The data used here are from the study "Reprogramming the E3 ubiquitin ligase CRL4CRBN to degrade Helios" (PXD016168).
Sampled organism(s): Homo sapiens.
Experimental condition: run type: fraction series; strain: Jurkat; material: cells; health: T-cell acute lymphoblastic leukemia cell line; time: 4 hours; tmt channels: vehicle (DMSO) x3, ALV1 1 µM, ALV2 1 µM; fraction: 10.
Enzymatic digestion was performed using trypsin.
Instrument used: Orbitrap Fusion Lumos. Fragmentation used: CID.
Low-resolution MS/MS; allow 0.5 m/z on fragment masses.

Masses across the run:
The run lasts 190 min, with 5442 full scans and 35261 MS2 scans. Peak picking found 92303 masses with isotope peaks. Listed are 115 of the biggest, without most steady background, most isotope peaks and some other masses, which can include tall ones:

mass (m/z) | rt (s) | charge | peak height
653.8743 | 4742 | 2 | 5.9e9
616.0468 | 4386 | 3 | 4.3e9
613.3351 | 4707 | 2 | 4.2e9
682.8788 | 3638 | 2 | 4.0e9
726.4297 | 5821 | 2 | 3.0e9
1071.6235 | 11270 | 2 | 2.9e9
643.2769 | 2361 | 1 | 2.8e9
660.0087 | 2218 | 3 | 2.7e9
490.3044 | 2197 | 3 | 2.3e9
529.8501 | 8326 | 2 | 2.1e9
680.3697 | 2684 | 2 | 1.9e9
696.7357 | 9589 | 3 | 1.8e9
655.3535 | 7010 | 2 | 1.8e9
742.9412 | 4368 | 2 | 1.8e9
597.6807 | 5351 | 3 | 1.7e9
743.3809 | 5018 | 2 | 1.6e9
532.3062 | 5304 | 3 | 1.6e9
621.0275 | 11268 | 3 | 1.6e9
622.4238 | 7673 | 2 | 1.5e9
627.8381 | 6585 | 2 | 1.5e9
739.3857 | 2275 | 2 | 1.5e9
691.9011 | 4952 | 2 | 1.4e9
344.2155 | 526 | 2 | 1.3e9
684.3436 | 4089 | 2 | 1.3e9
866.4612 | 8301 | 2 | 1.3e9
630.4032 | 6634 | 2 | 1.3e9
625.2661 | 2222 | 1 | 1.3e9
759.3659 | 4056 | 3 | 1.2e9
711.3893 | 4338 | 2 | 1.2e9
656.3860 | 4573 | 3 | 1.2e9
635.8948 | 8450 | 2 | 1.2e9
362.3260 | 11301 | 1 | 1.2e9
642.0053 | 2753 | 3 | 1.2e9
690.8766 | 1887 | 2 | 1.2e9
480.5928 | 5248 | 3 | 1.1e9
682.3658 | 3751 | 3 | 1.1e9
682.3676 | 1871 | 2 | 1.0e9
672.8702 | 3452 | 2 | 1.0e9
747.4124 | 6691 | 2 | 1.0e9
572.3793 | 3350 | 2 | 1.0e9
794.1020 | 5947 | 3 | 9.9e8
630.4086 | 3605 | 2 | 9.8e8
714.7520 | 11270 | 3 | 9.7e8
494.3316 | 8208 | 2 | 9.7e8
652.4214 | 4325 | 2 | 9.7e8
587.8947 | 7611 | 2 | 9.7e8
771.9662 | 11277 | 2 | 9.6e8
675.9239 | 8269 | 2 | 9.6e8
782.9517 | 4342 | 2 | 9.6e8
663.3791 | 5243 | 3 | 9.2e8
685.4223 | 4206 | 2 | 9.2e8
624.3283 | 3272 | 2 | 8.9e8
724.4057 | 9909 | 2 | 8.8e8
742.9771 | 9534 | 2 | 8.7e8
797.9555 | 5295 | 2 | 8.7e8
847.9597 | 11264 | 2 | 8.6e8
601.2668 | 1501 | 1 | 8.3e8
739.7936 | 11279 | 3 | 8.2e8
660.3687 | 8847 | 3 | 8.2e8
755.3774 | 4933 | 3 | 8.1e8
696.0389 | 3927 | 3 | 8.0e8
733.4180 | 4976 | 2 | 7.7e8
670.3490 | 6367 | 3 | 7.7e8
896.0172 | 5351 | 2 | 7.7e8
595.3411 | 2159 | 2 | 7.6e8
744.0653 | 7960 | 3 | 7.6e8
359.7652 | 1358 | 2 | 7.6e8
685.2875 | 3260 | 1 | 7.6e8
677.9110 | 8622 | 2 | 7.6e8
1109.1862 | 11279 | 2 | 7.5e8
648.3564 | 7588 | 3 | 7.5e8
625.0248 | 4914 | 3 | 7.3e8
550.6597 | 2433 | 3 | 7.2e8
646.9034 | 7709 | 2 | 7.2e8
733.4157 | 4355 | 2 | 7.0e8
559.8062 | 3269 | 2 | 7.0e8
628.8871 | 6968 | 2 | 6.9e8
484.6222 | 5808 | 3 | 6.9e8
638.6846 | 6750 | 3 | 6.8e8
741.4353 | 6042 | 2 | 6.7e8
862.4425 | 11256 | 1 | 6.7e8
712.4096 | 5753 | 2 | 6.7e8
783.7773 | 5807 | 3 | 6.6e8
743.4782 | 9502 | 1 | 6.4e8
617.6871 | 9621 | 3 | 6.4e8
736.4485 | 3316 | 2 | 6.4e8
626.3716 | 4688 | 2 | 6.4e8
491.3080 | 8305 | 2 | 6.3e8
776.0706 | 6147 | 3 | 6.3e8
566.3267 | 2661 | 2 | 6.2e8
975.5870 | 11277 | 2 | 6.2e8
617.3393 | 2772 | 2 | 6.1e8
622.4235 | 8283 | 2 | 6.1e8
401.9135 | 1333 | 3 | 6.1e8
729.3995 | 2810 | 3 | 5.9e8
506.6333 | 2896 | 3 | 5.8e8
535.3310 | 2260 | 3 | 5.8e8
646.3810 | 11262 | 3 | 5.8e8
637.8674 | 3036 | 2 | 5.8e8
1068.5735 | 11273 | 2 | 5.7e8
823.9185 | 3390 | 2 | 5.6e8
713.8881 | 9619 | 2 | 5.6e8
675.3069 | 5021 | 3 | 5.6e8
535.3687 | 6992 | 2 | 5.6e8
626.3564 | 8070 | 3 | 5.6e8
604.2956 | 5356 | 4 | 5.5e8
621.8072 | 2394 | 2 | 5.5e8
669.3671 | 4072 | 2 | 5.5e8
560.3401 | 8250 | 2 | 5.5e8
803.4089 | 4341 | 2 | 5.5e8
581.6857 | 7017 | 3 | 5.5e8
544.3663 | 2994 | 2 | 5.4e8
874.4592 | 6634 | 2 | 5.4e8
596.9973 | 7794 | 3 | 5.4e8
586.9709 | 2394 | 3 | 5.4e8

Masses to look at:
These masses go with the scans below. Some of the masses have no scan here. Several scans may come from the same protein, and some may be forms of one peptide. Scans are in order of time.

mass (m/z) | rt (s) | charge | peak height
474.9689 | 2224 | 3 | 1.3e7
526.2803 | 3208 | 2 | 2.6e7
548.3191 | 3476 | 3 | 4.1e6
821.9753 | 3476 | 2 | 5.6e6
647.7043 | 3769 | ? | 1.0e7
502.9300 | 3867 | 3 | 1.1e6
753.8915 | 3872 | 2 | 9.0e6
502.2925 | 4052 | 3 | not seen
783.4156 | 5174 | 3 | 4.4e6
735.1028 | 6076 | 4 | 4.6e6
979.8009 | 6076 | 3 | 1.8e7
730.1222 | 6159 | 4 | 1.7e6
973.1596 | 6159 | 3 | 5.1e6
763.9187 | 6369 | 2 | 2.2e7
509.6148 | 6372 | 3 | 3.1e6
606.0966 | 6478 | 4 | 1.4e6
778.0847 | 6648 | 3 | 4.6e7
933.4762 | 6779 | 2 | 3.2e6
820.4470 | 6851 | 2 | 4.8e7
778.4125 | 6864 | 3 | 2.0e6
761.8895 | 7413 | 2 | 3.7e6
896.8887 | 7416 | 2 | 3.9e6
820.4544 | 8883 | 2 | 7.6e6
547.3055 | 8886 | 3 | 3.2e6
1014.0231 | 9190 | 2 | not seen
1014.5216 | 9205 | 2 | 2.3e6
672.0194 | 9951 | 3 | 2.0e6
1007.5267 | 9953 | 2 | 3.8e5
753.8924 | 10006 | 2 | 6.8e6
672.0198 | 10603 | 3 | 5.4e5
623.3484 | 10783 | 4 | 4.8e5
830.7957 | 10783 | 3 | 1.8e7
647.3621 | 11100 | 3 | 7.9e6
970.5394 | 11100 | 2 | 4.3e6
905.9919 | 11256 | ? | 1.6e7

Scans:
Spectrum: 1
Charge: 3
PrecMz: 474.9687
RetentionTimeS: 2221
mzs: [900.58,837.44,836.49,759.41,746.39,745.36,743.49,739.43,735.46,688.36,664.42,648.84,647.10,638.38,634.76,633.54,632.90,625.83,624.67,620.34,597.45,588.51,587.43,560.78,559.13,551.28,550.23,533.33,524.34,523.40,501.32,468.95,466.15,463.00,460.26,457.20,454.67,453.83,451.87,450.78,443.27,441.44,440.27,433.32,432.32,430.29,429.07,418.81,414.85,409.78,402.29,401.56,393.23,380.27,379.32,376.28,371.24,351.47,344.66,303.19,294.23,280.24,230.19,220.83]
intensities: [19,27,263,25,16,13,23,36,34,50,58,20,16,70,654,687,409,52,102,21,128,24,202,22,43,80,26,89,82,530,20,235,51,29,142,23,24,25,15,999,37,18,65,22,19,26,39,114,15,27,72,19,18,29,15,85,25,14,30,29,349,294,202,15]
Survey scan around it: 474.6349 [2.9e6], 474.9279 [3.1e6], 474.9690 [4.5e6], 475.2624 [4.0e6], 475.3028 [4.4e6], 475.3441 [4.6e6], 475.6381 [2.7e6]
Peaks accounted for:
- y1, 376.28
- y4, 664.42
- y5, 735.46
- y6, 836.49
- y6++, 418.81
- b1, 587.43
- b1++, 294.23
- b2, 688.36
- b3, 759.41
- parent-H2O+++, 468.95
- b1 13C, 588.51
- y6 13C, 837.44
Peptide: (+229.16)-K(+229.16)TASNSK(+229.16), 95%
Protein: GDP-L-fucose synthase (GFUS, Q13630)

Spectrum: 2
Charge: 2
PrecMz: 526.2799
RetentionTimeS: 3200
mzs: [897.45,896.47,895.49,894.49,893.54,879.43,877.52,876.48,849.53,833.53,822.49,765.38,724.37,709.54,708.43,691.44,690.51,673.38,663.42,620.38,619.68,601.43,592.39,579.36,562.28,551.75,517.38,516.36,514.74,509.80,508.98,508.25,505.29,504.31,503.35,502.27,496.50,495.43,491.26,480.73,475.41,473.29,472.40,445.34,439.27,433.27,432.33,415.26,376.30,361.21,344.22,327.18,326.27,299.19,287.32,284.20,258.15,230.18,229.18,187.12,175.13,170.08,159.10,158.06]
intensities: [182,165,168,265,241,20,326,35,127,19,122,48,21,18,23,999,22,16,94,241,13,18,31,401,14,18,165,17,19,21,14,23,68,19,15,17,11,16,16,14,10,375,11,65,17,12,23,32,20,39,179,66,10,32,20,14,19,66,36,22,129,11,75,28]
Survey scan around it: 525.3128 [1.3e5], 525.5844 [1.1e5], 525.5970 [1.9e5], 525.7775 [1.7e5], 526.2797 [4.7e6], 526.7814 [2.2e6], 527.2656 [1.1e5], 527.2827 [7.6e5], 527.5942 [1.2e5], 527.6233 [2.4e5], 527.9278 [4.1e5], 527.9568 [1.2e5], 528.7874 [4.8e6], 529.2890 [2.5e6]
Peaks accounted for:
- y1, 175.13
- y2, 361.21
- y3, 432.33
- y4, 579.36
- y5, 708.43
- y6, 765.38
- b1, 287.32
- b2, 344.22
- b3, 473.29
- b4, 620.38
- b5, 691.44
- b6, 877.52
- y1-NH3, 158.06
- y3-NH3, 415.26
- b2-NH3, 327.18
- a3, 445.34
- a4, 592.39
- a5, 663.42
- a6, 849.53
- parent-H2O++, 517.38
- imm(W), 159.10
Peptide: (+229.16)-GGEFAWR, 99%
Protein: Midasin (MDN1, Q9NU22)

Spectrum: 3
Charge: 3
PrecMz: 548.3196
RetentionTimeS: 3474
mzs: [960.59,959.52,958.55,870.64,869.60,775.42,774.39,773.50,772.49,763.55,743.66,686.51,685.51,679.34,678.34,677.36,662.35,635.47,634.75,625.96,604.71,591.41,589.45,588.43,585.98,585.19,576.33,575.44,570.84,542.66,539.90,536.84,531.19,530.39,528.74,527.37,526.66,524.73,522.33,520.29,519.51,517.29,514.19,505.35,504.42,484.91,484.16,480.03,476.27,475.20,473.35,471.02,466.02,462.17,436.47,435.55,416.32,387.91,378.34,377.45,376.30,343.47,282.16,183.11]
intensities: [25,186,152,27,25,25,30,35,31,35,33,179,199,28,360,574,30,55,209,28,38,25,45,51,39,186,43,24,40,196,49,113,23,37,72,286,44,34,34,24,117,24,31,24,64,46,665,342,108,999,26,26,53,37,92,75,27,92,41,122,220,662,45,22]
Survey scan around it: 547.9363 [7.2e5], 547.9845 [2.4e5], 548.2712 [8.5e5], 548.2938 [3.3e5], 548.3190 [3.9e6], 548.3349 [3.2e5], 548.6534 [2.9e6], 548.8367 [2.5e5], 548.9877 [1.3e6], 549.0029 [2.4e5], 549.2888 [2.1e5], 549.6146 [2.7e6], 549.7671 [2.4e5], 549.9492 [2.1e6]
Peaks accounted for:
- y1, 376.30
- y3, 588.43
- y4, 685.51
- y4++, 343.47
- y5, 772.49
- y6, 869.60
- y7++, 484.16
- b5, 677.36
- b6++, 387.91
- b7++, 436.47
- b8, 958.55
- b8++, 480.03
- b10++, 585.19
- b11++, 634.75
- b9-H2O++, 519.51
- parent-H2O+++, 542.66
Peptide: (+229.16)-TSSGDPPSPLVK(+229.16), 99%
Protein: Cell division cycle-associated protein 3 (CDCA3, Q99618)

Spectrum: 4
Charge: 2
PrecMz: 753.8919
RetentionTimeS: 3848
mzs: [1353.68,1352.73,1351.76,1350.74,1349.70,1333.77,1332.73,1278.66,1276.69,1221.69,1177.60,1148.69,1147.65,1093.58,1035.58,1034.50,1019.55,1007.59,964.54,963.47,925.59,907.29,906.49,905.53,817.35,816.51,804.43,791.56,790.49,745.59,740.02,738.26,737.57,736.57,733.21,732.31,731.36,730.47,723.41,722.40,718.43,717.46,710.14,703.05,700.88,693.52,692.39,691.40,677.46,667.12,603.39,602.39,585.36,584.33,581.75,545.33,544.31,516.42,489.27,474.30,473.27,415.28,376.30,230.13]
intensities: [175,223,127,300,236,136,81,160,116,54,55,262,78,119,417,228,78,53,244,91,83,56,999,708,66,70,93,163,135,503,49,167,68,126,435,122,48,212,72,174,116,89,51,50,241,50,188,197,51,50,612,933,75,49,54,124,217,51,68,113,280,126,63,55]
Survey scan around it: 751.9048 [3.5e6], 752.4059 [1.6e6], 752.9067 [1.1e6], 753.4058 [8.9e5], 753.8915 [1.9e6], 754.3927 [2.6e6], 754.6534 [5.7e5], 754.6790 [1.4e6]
Peaks accounted for:
- y4, 473.27
- y5, 602.39
- y6, 717.46
- y7, 816.51
- y8, 963.47
- b2, 415.28
- b3, 544.31
- b4, 691.40
- b5, 790.49
- b6, 905.53
- b7, 1034.50
- b8, 1147.65
- b10, 1332.73
- y5-H2O, 584.33
- y5-NH3, 585.36
- a3, 516.42
- y4 13C, 474.30
Peptide: (+229.16)-GQEFVDEIQGR, 99%
Protein: Baculoviral IAP repeat-containing protein 2 (BIRC2, Q13490)

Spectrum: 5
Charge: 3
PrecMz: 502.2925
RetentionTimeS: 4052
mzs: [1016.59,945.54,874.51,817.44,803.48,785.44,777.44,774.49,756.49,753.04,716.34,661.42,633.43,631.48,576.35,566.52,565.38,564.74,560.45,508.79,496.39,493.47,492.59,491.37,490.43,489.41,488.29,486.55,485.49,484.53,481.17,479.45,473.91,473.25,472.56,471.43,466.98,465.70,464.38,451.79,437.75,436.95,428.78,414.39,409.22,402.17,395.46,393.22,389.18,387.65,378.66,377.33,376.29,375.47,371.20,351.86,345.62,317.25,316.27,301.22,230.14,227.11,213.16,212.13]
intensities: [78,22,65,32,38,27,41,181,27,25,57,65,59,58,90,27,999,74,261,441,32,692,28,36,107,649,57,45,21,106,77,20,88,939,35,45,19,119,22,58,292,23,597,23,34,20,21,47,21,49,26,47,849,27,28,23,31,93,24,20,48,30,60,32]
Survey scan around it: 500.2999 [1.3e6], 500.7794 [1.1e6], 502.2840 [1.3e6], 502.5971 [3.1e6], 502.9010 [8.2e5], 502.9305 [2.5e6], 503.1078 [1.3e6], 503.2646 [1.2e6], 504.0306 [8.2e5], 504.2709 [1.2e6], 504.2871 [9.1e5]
Peaks accounted for:
- y1, 376.29
- y2, 489.41
- y3, 560.45
- y4, 631.48
- y5++, 351.86
- y6++, 395.46
- y7++, 451.79
- b4, 716.34
- b5, 803.48
- b6, 874.51
- b6++, 437.75
- b7, 945.54
- b7++, 473.25
- b8, 1016.59
- b8++, 508.79
- b9++, 565.38
- y2-H2O, 471.43
- b5-H2O, 785.44
- b6-H2O++, 428.78
- a1, 317.25
- y1 13C, 377.33
- y2 13C, 490.43
Peptide: (+229.16)-DEEISAAAIK(+229.16), 99%
Protein: Rho-associated protein kinase 2 (ROCK2, O75116)

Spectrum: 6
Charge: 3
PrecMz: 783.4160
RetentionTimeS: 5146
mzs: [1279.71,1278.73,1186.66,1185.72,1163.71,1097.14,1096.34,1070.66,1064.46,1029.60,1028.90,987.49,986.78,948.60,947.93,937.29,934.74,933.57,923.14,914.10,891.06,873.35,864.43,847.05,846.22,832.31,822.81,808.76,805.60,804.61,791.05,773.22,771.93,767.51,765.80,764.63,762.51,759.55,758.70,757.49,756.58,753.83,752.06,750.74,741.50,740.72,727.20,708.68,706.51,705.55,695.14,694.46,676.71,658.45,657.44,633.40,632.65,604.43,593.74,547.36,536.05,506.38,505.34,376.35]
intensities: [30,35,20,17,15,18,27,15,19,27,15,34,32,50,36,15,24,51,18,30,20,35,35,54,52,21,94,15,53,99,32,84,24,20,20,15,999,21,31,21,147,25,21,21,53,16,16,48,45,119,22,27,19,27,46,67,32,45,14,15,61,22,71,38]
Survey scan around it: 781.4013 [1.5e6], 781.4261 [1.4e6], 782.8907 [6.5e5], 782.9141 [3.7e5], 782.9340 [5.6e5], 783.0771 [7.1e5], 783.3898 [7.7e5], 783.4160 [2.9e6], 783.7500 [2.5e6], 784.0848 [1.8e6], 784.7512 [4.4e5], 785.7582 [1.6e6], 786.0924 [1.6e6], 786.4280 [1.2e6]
Peaks accounted for:
- y1, 376.35
- y2, 505.34
- y3, 604.43
- y4, 705.55
- y5, 804.61
- y6, 933.57
- y8, 1185.72
- y15++, 986.78
- b3, 547.36
- b4, 694.46
- b8, 1163.71
- b9, 1278.73
- b11++, 773.22
- b12++, 822.81
- y2 13C, 506.38
- y4 13C, 706.51
- y5 13C, 805.60
- y6 13C, 934.74
- b9 13C, 1279.71
Peptide: (+229.16)-M(+15.99)VAFNNQIDHEVTVEK(+229.16), 99%
Protein: Midasin (MDN1, Q9NU22)

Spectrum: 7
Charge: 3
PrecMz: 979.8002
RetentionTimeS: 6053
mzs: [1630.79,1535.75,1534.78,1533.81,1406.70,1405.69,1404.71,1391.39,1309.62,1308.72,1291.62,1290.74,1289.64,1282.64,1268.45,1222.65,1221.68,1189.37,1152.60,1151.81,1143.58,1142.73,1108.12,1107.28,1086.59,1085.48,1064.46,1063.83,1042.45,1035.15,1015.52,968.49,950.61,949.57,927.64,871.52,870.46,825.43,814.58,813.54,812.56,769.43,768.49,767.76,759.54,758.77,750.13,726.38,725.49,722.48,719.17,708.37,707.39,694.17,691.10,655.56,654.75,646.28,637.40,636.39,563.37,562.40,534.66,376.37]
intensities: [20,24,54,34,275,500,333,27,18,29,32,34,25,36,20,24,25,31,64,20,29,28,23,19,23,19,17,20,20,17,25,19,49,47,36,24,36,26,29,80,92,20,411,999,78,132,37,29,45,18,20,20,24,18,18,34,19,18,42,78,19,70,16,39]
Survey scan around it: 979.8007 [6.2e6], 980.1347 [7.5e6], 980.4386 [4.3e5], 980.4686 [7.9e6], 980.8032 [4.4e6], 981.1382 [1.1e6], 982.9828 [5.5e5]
Peaks accounted for:
- y1, 376.37
- y2, 562.40
- y3, 725.49
- y4, 812.56
- y5, 949.57
- y8, 1221.68
- y9, 1308.72
- y11++, 719.17
- y12, 1533.81
- y12++, 767.76
- y20++, 1151.81
- y20+++, 768.49
- b3, 636.39
- b4, 707.39
- b5, 870.46
- b10, 1289.64
- b11, 1404.71
- y12-H2O++ or y12-NH3++, 758.77
- y2 13C, 563.37
- b3 13C, 637.40
- b5 13C, 871.52
- y9 13C, 1309.62
Peptide: (+229.16)-QYDAYGSAGFDPGASGSQHSYWK(+229.16), 99%
Protein: DnaJ homolog subfamily A member 3, mitochondrial (DNAJA3, Q96EY1)

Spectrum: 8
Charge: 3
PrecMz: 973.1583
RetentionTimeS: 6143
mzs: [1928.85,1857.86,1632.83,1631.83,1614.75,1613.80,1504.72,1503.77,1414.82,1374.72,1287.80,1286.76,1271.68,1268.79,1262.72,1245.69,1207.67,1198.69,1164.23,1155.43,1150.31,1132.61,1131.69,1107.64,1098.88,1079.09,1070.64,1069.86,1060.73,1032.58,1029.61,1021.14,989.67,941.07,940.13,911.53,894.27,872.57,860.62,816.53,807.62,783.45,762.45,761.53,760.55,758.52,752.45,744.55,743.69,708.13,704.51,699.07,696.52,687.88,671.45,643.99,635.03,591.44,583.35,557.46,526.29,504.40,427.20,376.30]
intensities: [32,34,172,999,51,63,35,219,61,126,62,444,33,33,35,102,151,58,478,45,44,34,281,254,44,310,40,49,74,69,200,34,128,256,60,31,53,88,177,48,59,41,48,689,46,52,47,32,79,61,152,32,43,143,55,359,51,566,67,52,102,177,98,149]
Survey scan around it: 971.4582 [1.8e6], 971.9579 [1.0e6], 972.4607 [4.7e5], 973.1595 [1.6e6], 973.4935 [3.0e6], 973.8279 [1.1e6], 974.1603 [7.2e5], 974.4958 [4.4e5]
Peaks accounted for:
- y1, 376.30
- y2, 504.40
- y3, 591.44
- y4, 704.51
- y5, 761.53
- y6, 860.62
- y7, 989.67
- y8, 1060.73
- y10, 1286.76
- y10++, 643.99
- y11, 1414.82
- y11++, 708.13
- y14++, 894.27
- b3, 557.46
- b4, 671.45
- b5, 758.52
- b6, 872.57
- b7, 1032.58
- b8, 1131.69
- b9, 1245.69
- b10, 1374.72
- b10++, 687.88
- b11, 1503.77
- b11++, 752.45
- b12, 1631.83
- b12++, 816.53
- b14, 1857.86
- b15, 1928.85
- b16++, 1029.61
- b17++, 1079.09
- b18++, 1107.64
- b19++, 1164.23
- b20++, 1207.67
- b21++, 1271.68
- y10-H2O, 1268.79
- y11-H2O++, 699.07
- b12-H2O, 1613.80
- b12-H2O++, 807.62
- b20-H2O++, 1198.69
- b21-H2O++, 1262.72
- y5 13C, 762.45
- b8 13C, 1132.61
- y10 13C, 1287.80
- b11 13C, 1504.72
- b12 13C, 1632.83
Peptide: (+229.16)-LDVNSNC(+57.02)VNEEQPEAEVGISQK(+229.16), 99%
Protein: Ankyrin repeat and MYND domain-containing protein 2 (ANKMY2, Q8IV38)

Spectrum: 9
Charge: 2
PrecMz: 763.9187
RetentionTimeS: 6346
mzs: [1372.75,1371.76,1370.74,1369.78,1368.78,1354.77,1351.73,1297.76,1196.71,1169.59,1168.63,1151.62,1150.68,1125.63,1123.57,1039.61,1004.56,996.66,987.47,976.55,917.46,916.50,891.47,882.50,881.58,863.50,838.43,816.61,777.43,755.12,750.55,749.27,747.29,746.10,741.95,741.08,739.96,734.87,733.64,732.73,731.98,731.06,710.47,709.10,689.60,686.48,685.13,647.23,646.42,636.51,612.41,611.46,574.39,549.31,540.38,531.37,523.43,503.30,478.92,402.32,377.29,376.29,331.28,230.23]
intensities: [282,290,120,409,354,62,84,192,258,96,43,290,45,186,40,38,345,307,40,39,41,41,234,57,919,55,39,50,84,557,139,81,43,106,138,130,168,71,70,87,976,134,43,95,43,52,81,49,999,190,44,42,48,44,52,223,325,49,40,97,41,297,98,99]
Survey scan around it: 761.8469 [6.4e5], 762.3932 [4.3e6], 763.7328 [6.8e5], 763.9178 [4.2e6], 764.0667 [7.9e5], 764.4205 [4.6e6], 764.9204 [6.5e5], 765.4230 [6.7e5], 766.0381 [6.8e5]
Peaks accounted for:
- y1, 376.29
- y2, 523.43
- y3, 636.51
- y4, 750.55
- y5, 881.58
- y6, 996.66
- y7, 1125.63
- y8, 1196.71
- b1, 331.28
- b2, 402.32
- b3, 531.37
- b4, 646.42
- b5, 777.43
- b6, 891.47
- b7, 1004.56
- b8, 1151.62
- b7-NH3, 987.47
- a3, 503.30
- a7, 976.55
- a8, 1123.57
- parent-H2O++, 755.12
- y1 13C, 377.29
- b4 13C, 647.23
- y5 13C, 882.50
Peptide: (+229.16)-TAEDMNLFK(+229.16), 99%
Protein: Acyl-CoA 6-desaturase (FADS2, O95864)

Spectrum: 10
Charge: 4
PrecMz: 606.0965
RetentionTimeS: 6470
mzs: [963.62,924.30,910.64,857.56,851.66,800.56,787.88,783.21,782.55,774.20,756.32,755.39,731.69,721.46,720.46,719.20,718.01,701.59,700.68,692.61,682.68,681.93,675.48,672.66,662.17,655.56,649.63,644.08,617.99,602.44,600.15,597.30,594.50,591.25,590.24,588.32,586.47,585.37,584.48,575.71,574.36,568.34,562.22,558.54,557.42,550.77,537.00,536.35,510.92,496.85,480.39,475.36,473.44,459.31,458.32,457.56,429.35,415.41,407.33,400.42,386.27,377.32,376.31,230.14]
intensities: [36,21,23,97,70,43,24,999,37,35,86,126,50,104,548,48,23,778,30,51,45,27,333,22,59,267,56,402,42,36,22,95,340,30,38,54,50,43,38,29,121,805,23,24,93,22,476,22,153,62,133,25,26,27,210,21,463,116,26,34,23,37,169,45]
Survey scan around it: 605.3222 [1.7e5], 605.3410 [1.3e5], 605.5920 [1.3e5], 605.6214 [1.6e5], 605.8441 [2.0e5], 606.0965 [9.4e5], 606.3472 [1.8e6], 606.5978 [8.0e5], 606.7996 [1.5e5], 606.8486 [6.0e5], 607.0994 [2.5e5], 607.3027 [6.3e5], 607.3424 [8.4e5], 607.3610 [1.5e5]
Peaks accounted for:
- y1, 376.31
- y3, 602.44
- y4++, 480.39
- y5++, 537.00
- y6++, 594.50
- y7++, 644.08
- y8++, 701.59
- y9++, 783.21
- y10++, 851.66
- y12+++, 655.56
- b2, 458.32
- b3, 557.42
- b4, 720.46
- b5, 857.56
- b5++, 429.35
- b6++, 510.92
- b8++, 617.99
- b9++, 675.48
- b11++, 910.64
- b7++ or y10+++, 568.34
- y1 13C, 377.32
- b2 13C, 459.31
- b3 13C, 558.54
- b4 13C, 721.46
Peptide: (+229.16)-IDVYHYDVDIK(+229.16)PEK(+229.16), 99%
Protein: Protein argonaute-4 (AGO4, Q9HCK5)

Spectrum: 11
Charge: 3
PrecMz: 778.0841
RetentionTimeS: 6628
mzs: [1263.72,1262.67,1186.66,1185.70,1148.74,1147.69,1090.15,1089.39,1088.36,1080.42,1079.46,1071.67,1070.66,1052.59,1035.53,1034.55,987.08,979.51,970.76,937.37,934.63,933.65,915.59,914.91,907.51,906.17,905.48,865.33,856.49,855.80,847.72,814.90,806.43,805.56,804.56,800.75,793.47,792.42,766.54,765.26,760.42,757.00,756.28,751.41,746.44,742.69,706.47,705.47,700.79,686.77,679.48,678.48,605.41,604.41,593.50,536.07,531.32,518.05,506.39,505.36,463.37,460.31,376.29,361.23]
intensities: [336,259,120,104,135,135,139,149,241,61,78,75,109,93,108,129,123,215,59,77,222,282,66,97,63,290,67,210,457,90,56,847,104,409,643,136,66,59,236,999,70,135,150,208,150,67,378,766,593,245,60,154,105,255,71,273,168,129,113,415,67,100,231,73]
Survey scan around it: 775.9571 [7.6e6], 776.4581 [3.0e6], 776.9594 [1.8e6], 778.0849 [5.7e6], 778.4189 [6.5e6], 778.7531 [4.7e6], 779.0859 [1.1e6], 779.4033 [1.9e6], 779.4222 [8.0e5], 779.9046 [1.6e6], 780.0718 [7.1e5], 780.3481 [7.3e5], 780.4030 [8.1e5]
Against scan 6, this peptide measures about 16.00 Da lighter. The peaks in common include that scan's y1, y2, y3, y4, y5, y6 and y8. Shifted by that mass, divided by the ion's charge: that scan's b3 to 531.32, b4 to 678.48, b8 to 1147.69, b9 to 1262.67, b11++ to 765.26.
Peaks accounted for:
- y1, 376.29
- y2, 505.36
- y3, 604.41
- y4, 705.47
- y5, 804.56
- y6, 933.65
- y7, 1070.66
- y7++, 536.07
- y8, 1185.70
- y8++, 593.50
- b1, 361.23
- b2, 460.31
- b3, 531.32
- b4, 678.48
- b5, 792.42
- b7, 1034.55
- b8, 1147.69
- b9, 1262.67
- b10++, 700.79
- b11++, 765.26
- b12++, 814.90
- b13++, 865.33
- b14++, 914.91
- y6-H2O, 915.59
- y7-H2O, 1052.59
- b14-H2O++, 905.48
- y2 13C, 506.39
- y3 13C, 605.41
- b4 13C, 679.48
- y4 13C, 706.47
- y5 13C, 805.56
- b7 13C, 1035.53
- y7 13C, 1071.67
Peptide: (+229.16)-MVAFNNQIDHEVTVEK(+229.16), 99%
Protein: Midasin (MDN1, Q9NU22)

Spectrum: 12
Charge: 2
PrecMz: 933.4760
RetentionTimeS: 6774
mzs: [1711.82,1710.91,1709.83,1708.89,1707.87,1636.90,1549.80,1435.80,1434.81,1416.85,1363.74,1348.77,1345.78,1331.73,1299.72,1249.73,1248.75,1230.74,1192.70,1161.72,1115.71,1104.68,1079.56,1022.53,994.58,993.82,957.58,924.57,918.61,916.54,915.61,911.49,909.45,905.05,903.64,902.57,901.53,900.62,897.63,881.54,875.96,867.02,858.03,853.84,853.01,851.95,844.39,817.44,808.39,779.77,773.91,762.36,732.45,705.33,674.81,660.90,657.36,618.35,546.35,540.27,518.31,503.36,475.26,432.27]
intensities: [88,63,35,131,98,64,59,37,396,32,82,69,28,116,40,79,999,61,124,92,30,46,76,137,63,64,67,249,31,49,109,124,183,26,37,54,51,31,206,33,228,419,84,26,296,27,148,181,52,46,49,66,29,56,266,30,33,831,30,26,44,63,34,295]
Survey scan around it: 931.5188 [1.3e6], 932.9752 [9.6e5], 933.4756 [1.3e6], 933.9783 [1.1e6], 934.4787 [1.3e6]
Peaks accounted for:
- y5, 518.31
- y8, 844.39
- y9, 957.58
- y10, 1104.68
- y11, 1161.72
- y12, 1248.75
- y13, 1363.74
- y14, 1434.81
- y15, 1549.80
- b2, 432.27
- b3, 503.36
- b4, 618.35
- b5, 705.33
- b6, 762.36
- b7, 909.45
- b8, 1022.53
- b9, 1079.56
- b10, 1192.70
- b11, 1348.77
- b11++, 674.81
- b14++, 817.44
- b15++, 867.02
- y6-NH3, 657.36
- y12-H2O, 1230.74
- y13-H2O, 1345.78
- y14-H2O, 1416.85
- b11-NH3, 1331.73
- b15-H2O++, 858.03
- a3, 475.26
- a7, 881.54
- parent-H2O++, 924.57
- y12 13C, 1249.73
- y14 13C, 1435.80
Peptide: (+229.16)-SDADSGFLGLRPTSVD, 99%
Protein: Ribosome biogenesis protein NOP53 (NOP53, Q9NZM5)

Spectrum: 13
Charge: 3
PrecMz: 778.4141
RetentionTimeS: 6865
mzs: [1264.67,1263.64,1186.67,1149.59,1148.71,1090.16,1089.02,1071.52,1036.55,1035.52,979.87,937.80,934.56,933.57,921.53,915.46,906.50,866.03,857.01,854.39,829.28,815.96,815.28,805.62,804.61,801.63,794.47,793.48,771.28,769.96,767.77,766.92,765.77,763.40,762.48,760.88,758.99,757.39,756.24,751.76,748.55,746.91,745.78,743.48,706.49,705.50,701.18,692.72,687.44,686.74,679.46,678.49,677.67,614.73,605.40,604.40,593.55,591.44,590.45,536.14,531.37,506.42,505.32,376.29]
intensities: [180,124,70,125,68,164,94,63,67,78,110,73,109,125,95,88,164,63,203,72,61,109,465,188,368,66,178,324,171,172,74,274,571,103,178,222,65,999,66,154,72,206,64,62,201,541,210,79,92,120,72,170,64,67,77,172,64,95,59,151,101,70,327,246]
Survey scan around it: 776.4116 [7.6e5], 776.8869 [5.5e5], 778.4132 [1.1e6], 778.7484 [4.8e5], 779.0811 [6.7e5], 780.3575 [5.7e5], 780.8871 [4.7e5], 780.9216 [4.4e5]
Against scan 11, the neutral mass is about 0.99 Da heavier. The peaks in common include scan 11's y1, y2, y3, y4, y5, y6, y7++ and y8++.
Peaks accounted for:
- y1, 376.29
- y2, 505.32
- y3, 604.40
- y4, 705.50
- y5, 804.61
- y6, 933.57
- y7++, 536.14
- y8++, 593.55
- y11++, 771.28
- y14++, 937.80
- b3, 531.37
- b4, 678.49
- b5, 793.48
- b7, 1035.52
- b8, 1148.71
- b9, 1263.64
- b10++, 701.18
- b11++, 765.77
- b12++, 815.28
- b15++, 979.87
- y4-H2O, 687.44
- y2 13C, 506.42
- y3 13C, 605.40
- b4 13C, 679.46
- y4 13C, 706.49
- b5 13C, 794.47
- y5 13C, 805.62
Peptide: (+229.16)-MVAFN(+0.98)NQIDHEVTVEK(+229.16), 60%; alternatively (+229.16)-MVAFNNQ(+0.98)IDHEVTVEK(+229.16), 30%; alternatively (+229.16)-MVAFNN(+0.98)QIDHEVTVEK(+229.16), 10%
The doubt is over which residue is modified.
Protein: Midasin (MDN1, Q9NU22)

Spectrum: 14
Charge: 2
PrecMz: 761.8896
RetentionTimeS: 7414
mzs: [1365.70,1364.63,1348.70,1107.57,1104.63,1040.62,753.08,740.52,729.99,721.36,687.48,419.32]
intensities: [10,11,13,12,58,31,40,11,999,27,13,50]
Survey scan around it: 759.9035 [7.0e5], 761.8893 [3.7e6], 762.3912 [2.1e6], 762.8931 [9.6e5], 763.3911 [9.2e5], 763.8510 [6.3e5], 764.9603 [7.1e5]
Peaks accounted for:
- y3, 419.32
- y9, 1107.57
- b7, 1104.63
- b9, 1348.70
- parent-H2O++, 753.08
Peptide: (+229.16)-WNM(+15.99)QALDMIR, 90%
Protein: Midasin (MDN1, Q9NU22)

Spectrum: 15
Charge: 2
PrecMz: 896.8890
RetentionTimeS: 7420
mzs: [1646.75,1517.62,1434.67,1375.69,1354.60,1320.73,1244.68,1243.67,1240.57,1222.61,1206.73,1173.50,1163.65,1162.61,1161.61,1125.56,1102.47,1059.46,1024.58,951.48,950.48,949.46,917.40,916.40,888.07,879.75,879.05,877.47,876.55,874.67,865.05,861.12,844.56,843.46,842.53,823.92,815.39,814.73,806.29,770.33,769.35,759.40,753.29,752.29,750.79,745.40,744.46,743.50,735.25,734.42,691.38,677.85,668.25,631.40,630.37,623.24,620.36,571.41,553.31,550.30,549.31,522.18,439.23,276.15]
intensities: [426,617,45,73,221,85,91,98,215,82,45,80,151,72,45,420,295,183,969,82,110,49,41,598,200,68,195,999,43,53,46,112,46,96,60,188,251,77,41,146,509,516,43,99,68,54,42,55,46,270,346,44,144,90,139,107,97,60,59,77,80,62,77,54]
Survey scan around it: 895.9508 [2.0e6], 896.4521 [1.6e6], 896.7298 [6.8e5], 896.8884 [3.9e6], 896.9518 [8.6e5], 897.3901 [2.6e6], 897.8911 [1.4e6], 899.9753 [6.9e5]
Peaks accounted for:
- y2, 276.15
- y3, 439.23
- y4, 553.31
- y5, 668.25
- y6, 769.35
- y7, 916.40
- y8, 1102.47
- y9, 1173.50
- y11, 1434.67
- b3, 620.36
- b4, 691.38
- b5, 877.47
- b6, 1024.58
- b7, 1125.56
- b8, 1240.57
- b9, 1354.60
- b10, 1517.62
- b11, 1646.75
- y6-NH3, 752.29
- b8-H2O, 1222.61
- parent-H2O++, 888.07
- y6-NH3 13C, 753.29
- y6 13C, 770.33
- y7 13C, 917.40
Peptide: (+229.16)-ETC(+57.02)AWFTDNYEQ, 99%
Protein: GDP-L-fucose synthase (GFUS, Q13630)

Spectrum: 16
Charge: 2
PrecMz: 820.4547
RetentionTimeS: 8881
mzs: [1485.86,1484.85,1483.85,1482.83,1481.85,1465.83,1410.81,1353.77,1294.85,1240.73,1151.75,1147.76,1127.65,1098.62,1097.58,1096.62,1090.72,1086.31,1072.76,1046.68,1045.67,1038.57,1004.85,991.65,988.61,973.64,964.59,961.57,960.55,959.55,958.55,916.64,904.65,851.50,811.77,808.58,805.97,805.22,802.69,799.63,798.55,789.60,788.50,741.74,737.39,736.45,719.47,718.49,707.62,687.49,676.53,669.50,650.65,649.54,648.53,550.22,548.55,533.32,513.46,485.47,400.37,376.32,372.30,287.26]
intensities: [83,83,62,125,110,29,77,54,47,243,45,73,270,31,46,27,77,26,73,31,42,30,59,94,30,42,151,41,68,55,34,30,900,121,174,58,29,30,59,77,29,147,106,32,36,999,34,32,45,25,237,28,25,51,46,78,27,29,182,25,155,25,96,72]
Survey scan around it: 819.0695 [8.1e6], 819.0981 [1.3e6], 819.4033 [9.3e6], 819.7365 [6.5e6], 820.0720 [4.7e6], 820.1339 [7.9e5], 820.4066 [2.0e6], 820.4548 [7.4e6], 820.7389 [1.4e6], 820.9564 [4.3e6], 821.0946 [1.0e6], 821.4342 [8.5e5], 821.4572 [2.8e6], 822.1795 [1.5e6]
Peaks accounted for:
- y5, 550.22
- y6, 649.54
- y7, 736.45
- y8, 851.50
- y9, 964.59
- y10, 1127.65
- y11, 1240.73
- y12, 1353.77
- b1, 287.26
- b2, 400.37
- b3, 513.46
- b4, 676.53
- b5, 789.60
- b6, 904.65
- b7, 991.65
- b8, 1090.72
- b9, 1147.76
- b10, 1294.85
- b12, 1465.83
- y5-NH3, 533.32
- y7-H2O, 718.49
- y7-NH3, 719.47
- b7-H2O, 973.64
- b8-H2O, 1072.76
- a2, 372.30
- a3, 485.47
- a4, 648.53
- parent-H2O++, 811.77
- y6 13C, 650.65
- y7 13C, 737.39
Peptide: (+229.16)-GILYIDSVGFNGR, 99%
Protein: Pantothenate kinase 2, mitochondrial (PANK2, Q9BZ23)

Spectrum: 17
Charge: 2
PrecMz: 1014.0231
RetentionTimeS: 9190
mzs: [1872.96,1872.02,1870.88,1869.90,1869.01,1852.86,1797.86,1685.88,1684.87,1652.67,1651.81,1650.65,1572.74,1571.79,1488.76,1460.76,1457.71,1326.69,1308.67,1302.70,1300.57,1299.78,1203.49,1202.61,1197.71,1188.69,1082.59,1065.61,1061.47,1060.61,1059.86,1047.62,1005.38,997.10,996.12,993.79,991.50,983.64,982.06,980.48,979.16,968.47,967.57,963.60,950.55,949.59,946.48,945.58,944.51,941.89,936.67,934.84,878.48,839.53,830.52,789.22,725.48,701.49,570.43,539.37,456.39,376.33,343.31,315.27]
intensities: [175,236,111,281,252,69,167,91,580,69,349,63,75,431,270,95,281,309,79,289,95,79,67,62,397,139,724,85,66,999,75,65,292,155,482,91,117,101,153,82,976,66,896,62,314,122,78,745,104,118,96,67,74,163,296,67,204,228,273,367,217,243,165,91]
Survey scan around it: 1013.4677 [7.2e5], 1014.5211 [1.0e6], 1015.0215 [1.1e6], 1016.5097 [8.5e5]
Peaks accounted for:
- y1, 376.33
- y2, 539.37
- y3, 725.48
- y4, 839.53
- y5, 967.57
- y6, 1082.59
- y7, 1197.71
- y8, 1326.69
- y9, 1457.71
- y10, 1571.79
- y11, 1684.87
- b1, 343.31
- b2, 456.39
- b3, 570.43
- b4, 701.49
- b5, 830.52
- b6, 945.58
- b7, 1060.61
- b8, 1188.69
- b9, 1302.70
- b10, 1488.76
- b11, 1651.81
- y5-H2O, 949.59
- y5-NH3, 950.55
- y6-NH3, 1065.61
- y8-H2O, 1308.67
- a1, 315.27
- a10, 1460.76
- parent-H2O++, 1005.38
- b6 13C, 946.48
- y5 13C, 968.47
- b7 13C, 1061.47
- y10 13C, 1572.74
- b11 13C, 1652.67
- y11 13C, 1685.88
Peptide: (+229.16)-ILNMEDDQNWYK(+229.16), 99%
Protein: GRB2-related adapter protein-like (GRAPL, Q8TC17) (or a close relative)

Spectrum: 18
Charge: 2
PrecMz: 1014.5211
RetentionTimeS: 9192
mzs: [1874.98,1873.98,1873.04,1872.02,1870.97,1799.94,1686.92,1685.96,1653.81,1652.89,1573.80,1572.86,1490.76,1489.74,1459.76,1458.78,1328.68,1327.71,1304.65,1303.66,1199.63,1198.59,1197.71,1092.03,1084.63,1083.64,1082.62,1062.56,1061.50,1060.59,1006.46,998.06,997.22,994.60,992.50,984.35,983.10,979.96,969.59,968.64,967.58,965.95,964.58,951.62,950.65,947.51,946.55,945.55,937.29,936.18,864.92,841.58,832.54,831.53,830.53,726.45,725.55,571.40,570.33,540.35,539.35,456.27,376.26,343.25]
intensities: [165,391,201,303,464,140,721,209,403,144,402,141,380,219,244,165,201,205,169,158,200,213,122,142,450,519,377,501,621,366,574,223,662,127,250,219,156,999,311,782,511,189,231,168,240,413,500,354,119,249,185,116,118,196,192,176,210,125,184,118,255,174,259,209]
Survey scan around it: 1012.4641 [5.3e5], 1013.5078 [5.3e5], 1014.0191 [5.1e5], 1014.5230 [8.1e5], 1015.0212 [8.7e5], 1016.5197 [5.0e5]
Against scan 17, this peptide measures about 1.00 Da heavier. The peaks in common include scan 17's b2, b3, b5, b6, b7, y1, y2 and y3.
Peaks accounted for:
- y1, 376.26
- y2, 539.35
- y3, 725.55
- y5, 968.64
- y6, 1083.64
- y7, 1198.59
- y8, 1327.71
- y9, 1458.78
- y10, 1572.86
- y11, 1685.96
- b1, 343.25
- b2, 456.27
- b3, 570.33
- b5, 830.53
- b6, 945.55
- b7, 1060.59
- b9, 1303.66
- b10, 1489.74
- b11, 1652.89
- y5-H2O, 950.65
- parent-NH3++, 1006.46
- y2 13C, 540.35
- y5-H2O 13C, 951.62
- y5 13C, 969.59
- y6 13C, 1084.63
- y7 13C, 1199.63
- y8 13C, 1328.68
Peptide: (+229.16)-ILNMEDDQN(+0.98)WYK(+229.16), 80%; alternatively (+229.16)-ILNMEDDQ(+0.98)NWYK(+229.16), 10%; alternatively something else, 10%
Protein: GRB2-related adapter protein-like (GRAPL, Q8TC17) (or a close relative)

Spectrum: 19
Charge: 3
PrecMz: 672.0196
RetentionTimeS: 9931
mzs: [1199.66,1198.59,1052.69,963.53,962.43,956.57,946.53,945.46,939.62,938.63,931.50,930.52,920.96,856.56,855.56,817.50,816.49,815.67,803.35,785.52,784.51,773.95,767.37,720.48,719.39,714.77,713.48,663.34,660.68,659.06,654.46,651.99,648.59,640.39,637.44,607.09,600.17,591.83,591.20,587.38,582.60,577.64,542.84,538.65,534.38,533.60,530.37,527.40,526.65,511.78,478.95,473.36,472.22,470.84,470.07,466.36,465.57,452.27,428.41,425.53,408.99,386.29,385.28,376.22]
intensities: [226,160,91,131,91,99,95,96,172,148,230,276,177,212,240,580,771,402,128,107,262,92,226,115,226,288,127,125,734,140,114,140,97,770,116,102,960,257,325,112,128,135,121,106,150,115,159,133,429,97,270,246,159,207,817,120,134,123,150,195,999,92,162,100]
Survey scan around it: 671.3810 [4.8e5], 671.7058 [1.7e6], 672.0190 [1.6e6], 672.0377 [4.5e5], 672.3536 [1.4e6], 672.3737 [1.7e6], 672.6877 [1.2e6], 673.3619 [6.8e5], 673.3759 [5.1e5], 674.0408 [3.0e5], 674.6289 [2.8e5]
Peaks accounted for:
- y4, 452.27
- y7, 719.39
- y8, 816.49
- y8++, 408.99
- y9, 930.52
- b3, 637.44
- b4, 784.51
- b5, 855.56
- b6, 956.57
- b8, 1198.59
- b8++, 600.17
- b9++, 648.59
- b8-H2O++, 591.20
- y7 13C, 720.48
- b4 13C, 785.52
Peptide: (+229.16)-FM(+15.99)LFATQNPPGLYGGR, 99%
Protein: Midasin (MDN1, Q9NU22)

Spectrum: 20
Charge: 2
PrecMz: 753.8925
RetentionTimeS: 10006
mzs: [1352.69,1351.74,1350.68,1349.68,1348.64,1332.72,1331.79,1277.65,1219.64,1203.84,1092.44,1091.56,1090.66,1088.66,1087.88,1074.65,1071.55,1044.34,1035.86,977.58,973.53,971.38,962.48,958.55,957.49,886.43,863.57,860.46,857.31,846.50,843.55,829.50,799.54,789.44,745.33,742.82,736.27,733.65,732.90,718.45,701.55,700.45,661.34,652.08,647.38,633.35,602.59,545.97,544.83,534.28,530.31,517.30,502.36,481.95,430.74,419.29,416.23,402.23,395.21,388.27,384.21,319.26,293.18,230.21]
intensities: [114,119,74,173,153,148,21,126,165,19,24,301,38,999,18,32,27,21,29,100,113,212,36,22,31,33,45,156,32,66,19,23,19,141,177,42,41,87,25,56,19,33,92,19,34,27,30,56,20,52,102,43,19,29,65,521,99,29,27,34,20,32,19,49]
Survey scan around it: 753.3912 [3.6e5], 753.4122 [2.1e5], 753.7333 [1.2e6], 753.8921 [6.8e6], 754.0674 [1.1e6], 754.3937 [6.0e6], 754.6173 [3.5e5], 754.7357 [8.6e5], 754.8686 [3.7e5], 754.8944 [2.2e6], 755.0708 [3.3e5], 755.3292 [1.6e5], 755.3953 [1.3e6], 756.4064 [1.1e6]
Compared with scan 14, the neutral mass is about 15.99 Da lighter. Shared peaks include that scan's y3. Shifted by that mass: scan 14's b7 to 1088.66, b9 to 1332.72, y9 to 1091.56.
Peaks accounted for:
- y3, 419.29
- y4, 534.28
- y5, 647.38
- y6, 718.45
- y7, 846.50
- y8, 977.58
- y9, 1091.56
- b1, 416.23
- b2, 530.31
- b3, 661.34
- b4, 789.44
- b5, 860.46
- b6, 973.53
- b7, 1088.66
- b8, 1219.64
- b9, 1332.72
- y3-NH3, 402.23
- y4-NH3, 517.30
- y6-H2O, 700.45
- y7-NH3, 829.50
- y9-NH3, 1074.65
- b7-NH3, 1071.55
- a1, 388.27
- a2, 502.36
- a3, 633.35
- y6-H2O 13C, 701.55
- y9 13C, 1092.44
Peptide: (+229.16)-WNMQALDMIR, 99%
Protein: Midasin (MDN1, Q9NU22)

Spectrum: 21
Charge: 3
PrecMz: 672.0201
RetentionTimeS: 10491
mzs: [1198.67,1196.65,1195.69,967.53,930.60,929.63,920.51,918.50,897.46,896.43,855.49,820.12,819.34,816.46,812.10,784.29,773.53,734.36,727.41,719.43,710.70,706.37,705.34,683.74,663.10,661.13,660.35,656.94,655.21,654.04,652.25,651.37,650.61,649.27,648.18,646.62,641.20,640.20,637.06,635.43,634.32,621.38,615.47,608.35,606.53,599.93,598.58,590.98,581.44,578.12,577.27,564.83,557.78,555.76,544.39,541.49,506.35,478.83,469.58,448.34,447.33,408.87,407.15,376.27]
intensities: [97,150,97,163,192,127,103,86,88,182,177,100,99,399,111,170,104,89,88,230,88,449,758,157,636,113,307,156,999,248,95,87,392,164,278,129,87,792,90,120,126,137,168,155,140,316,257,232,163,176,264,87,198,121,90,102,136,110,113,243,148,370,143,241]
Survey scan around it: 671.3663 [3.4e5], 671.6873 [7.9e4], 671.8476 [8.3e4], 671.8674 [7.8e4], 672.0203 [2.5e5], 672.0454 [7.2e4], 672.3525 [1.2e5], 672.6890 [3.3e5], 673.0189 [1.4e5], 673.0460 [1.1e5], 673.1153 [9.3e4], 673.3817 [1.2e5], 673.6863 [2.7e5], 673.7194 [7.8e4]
Same precursor as scan 19, but 9 min later. Recurring here: that scan's b5, b8, b8++, y7, y8, y8++ and y9.
Peaks accounted for:
- y7, 719.43
- y8, 816.46
- y8++, 408.87
- y9, 930.60
- y15++, 819.34
- b5, 855.49
- b8, 1198.67
- b8++, 599.93
- b15++, 920.51
- b8-H2O++, 590.98
Peptide: (+229.16)-FM(+15.99)LFATQNPPGLYGGR, 90%
Protein: Midasin (MDN1, Q9NU22)

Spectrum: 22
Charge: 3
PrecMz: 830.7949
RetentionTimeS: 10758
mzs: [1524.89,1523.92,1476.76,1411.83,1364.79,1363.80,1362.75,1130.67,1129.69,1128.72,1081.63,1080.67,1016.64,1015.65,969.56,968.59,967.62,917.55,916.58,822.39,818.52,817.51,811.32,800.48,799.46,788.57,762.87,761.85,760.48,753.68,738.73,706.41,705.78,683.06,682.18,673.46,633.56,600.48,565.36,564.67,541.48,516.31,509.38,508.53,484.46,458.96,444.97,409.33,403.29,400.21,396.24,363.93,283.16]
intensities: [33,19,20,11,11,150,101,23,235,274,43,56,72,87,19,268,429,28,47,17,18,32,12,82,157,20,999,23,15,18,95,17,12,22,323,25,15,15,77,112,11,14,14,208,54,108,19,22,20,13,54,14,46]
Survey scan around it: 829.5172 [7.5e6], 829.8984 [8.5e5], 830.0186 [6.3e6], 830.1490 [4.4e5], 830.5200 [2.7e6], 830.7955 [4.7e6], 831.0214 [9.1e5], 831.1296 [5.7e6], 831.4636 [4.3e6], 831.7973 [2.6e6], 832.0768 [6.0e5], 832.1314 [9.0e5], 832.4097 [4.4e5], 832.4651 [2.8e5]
Peaks accounted for:
- y4, 403.29
- y5, 516.31
- y8, 799.46
- y10, 967.62
- y10++, 484.46
- y11, 1080.67
- y14, 1362.75
- y14++, 682.18
- y15++, 738.73
- b4, 600.48
- b5, 760.48
- b6, 817.51
- b6++, 409.33
- b7, 916.58
- b7++, 458.96
- b8, 1015.65
- b8++, 508.53
- b9, 1128.72
- b13, 1523.92
- b13++, 762.87
- y8 13C, 800.48
- b6 13C, 818.52
- b7 13C, 917.55
- y10 13C, 968.59
- b9 13C, 1129.69
Peptide: (+229.16)-VTAVC(+57.02)GVVLPGQLPAPGELGGNR, 99%
Protein: Midasin (MDN1, Q9NU22)

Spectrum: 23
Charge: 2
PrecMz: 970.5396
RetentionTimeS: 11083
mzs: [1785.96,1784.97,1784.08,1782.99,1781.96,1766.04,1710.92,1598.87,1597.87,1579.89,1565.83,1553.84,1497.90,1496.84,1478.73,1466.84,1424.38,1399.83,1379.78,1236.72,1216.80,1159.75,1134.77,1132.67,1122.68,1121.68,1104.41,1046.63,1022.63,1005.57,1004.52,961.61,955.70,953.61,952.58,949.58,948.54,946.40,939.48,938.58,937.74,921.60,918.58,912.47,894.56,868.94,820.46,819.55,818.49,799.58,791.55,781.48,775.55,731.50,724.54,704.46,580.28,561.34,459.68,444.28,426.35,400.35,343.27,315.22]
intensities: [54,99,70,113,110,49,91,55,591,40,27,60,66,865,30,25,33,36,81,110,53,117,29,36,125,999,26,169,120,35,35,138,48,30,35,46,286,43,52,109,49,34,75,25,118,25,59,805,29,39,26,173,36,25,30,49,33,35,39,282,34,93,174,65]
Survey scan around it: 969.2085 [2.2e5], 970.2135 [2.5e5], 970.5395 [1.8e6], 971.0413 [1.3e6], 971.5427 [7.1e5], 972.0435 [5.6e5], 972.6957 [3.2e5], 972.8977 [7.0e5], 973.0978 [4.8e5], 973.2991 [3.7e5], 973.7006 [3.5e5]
Peaks accounted for:
- y5, 561.34
- y6, 724.54
- y7, 781.48
- y8, 894.56
- y9, 1022.63
- y10, 1121.68
- y11, 1236.72
- y12, 1399.83
- y13, 1496.84
- y14, 1597.87
- y14++, 799.58
- b1, 343.27
- b2, 444.28
- b4, 704.46
- b5, 819.55
- b6, 918.58
- b7, 1046.63
- b8, 1159.75
- b9, 1216.80
- b10, 1379.78
- b11, 1466.84
- b12, 1565.83
- b14, 1766.04
- y9-H2O, 1004.52
- y9-NH3, 1005.57
- y13-H2O, 1478.73
- y14-H2O, 1579.89
- b2-H2O, 426.35
- a1, 315.22
- a5, 791.55
- parent-H2O++, 961.61
- b5 13C, 820.46
- y10 13C, 1122.68
- y13 13C, 1497.90
- y14 13C, 1598.87
Peptide: (+229.16)-ITPYDVQLGYSVLSR, 99%
Protein: Midasin (MDN1, Q9NU22)

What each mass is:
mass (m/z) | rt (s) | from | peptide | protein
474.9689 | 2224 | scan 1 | (+229.16)-K(+229.16)TASNSK(+229.16) | GFUS
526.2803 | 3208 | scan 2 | (+229.16)-GGEFAWR | MDN1
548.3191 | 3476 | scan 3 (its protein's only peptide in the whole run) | (+229.16)-TSSGDPPSPLVK(+229.16) | CDCA3 (rests on one peptide)
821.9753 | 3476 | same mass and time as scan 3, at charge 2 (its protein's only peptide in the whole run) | (+229.16)-TSSGDPPSPLVK(+229.16) | CDCA3 (rests on one peptide)
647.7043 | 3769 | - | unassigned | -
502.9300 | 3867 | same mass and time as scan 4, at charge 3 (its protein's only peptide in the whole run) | (+229.16)-GQEFVDEIQGR | BIRC2 (rests on one peptide)
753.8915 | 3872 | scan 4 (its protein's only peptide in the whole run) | (+229.16)-GQEFVDEIQGR | BIRC2 (rests on one peptide)
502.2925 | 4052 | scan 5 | (+229.16)-DEEISAAAIK(+229.16) | ROCK2
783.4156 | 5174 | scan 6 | (+229.16)-M(+15.99)VAFNNQIDHEVTVEK(+229.16) | MDN1
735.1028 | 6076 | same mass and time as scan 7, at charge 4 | (+229.16)-QYDAYGSAGFDPGASGSQHSYWK(+229.16) | DNAJA3
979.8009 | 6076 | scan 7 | (+229.16)-QYDAYGSAGFDPGASGSQHSYWK(+229.16) | DNAJA3
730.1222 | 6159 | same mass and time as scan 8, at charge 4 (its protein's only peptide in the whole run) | (+229.16)-LDVNSNC(+57.02)VNEEQPEAEVGISQK(+229.16) | ANKMY2 (rests on one peptide)
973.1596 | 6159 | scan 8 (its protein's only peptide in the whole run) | (+229.16)-LDVNSNC(+57.02)VNEEQPEAEVGISQK(+229.16) | ANKMY2 (rests on one peptide)
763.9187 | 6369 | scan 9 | (+229.16)-TAEDMNLFK(+229.16) | FADS2
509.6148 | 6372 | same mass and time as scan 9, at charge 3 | (+229.16)-TAEDMNLFK(+229.16) | FADS2
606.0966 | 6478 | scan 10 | (+229.16)-IDVYHYDVDIK(+229.16)PEK(+229.16) | AGO4
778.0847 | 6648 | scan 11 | (+229.16)-MVAFNNQIDHEVTVEK(+229.16) | MDN1
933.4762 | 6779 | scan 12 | (+229.16)-SDADSGFLGLRPTSVD | NOP53
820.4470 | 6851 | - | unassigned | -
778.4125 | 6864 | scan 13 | (+229.16)-MVAFN(+0.98)NQIDHEVTVEK(+229.16) (site uncertain) | MDN1
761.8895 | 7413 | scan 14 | (+229.16)-WNM(+15.99)QALDMIR | MDN1
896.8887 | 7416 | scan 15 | (+229.16)-ETC(+57.02)AWFTDNYEQ | GFUS
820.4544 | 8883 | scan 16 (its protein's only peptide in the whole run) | (+229.16)-GILYIDSVGFNGR | PANK2 (rests on one peptide)
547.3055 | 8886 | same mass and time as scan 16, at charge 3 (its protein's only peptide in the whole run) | (+229.16)-GILYIDSVGFNGR | PANK2 (rests on one peptide)
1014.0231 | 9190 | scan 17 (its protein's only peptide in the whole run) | (+229.16)-ILNMEDDQNWYK(+229.16) | GRAPL (or a close relative) (rests on one peptide)
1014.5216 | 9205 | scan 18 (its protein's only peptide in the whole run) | (+229.16)-ILNMEDDQN(+0.98)WYK(+229.16) (uncertain) | GRAPL (or a close relative) (rests on one peptide)
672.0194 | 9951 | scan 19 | (+229.16)-FM(+15.99)LFATQNPPGLYGGR | MDN1
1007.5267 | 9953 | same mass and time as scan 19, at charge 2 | (+229.16)-FM(+15.99)LFATQNPPGLYGGR | MDN1
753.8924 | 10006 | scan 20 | (+229.16)-WNMQALDMIR | MDN1
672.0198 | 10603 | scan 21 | (+229.16)-FM(+15.99)LFATQNPPGLYGGR | MDN1
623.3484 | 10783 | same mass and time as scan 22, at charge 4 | (+229.16)-VTAVC(+57.02)GVVLPGQLPAPGELGGNR | MDN1
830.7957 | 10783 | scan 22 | (+229.16)-VTAVC(+57.02)GVVLPGQLPAPGELGGNR | MDN1
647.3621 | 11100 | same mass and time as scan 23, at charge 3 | (+229.16)-ITPYDVQLGYSVLSR | MDN1
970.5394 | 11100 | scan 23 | (+229.16)-ITPYDVQLGYSVLSR | MDN1
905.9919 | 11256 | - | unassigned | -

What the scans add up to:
- Scans 1 and 15: 2 peptides of GDP-L-fucose synthase (GFUS, Q13630). These scans cover residues 282-288 and 307-318 of its 321 residues.
- Scans 2, 6, 11, 13, 14, 19, 20, 21, 22 and 23: 6 peptides of Midasin (MDN1, Q9NU22). These scans cover residues 267-289, 1189-1204, 1800-1806, 1920-1935, 2013-2027 and 2599-2608 of its 5596 residues.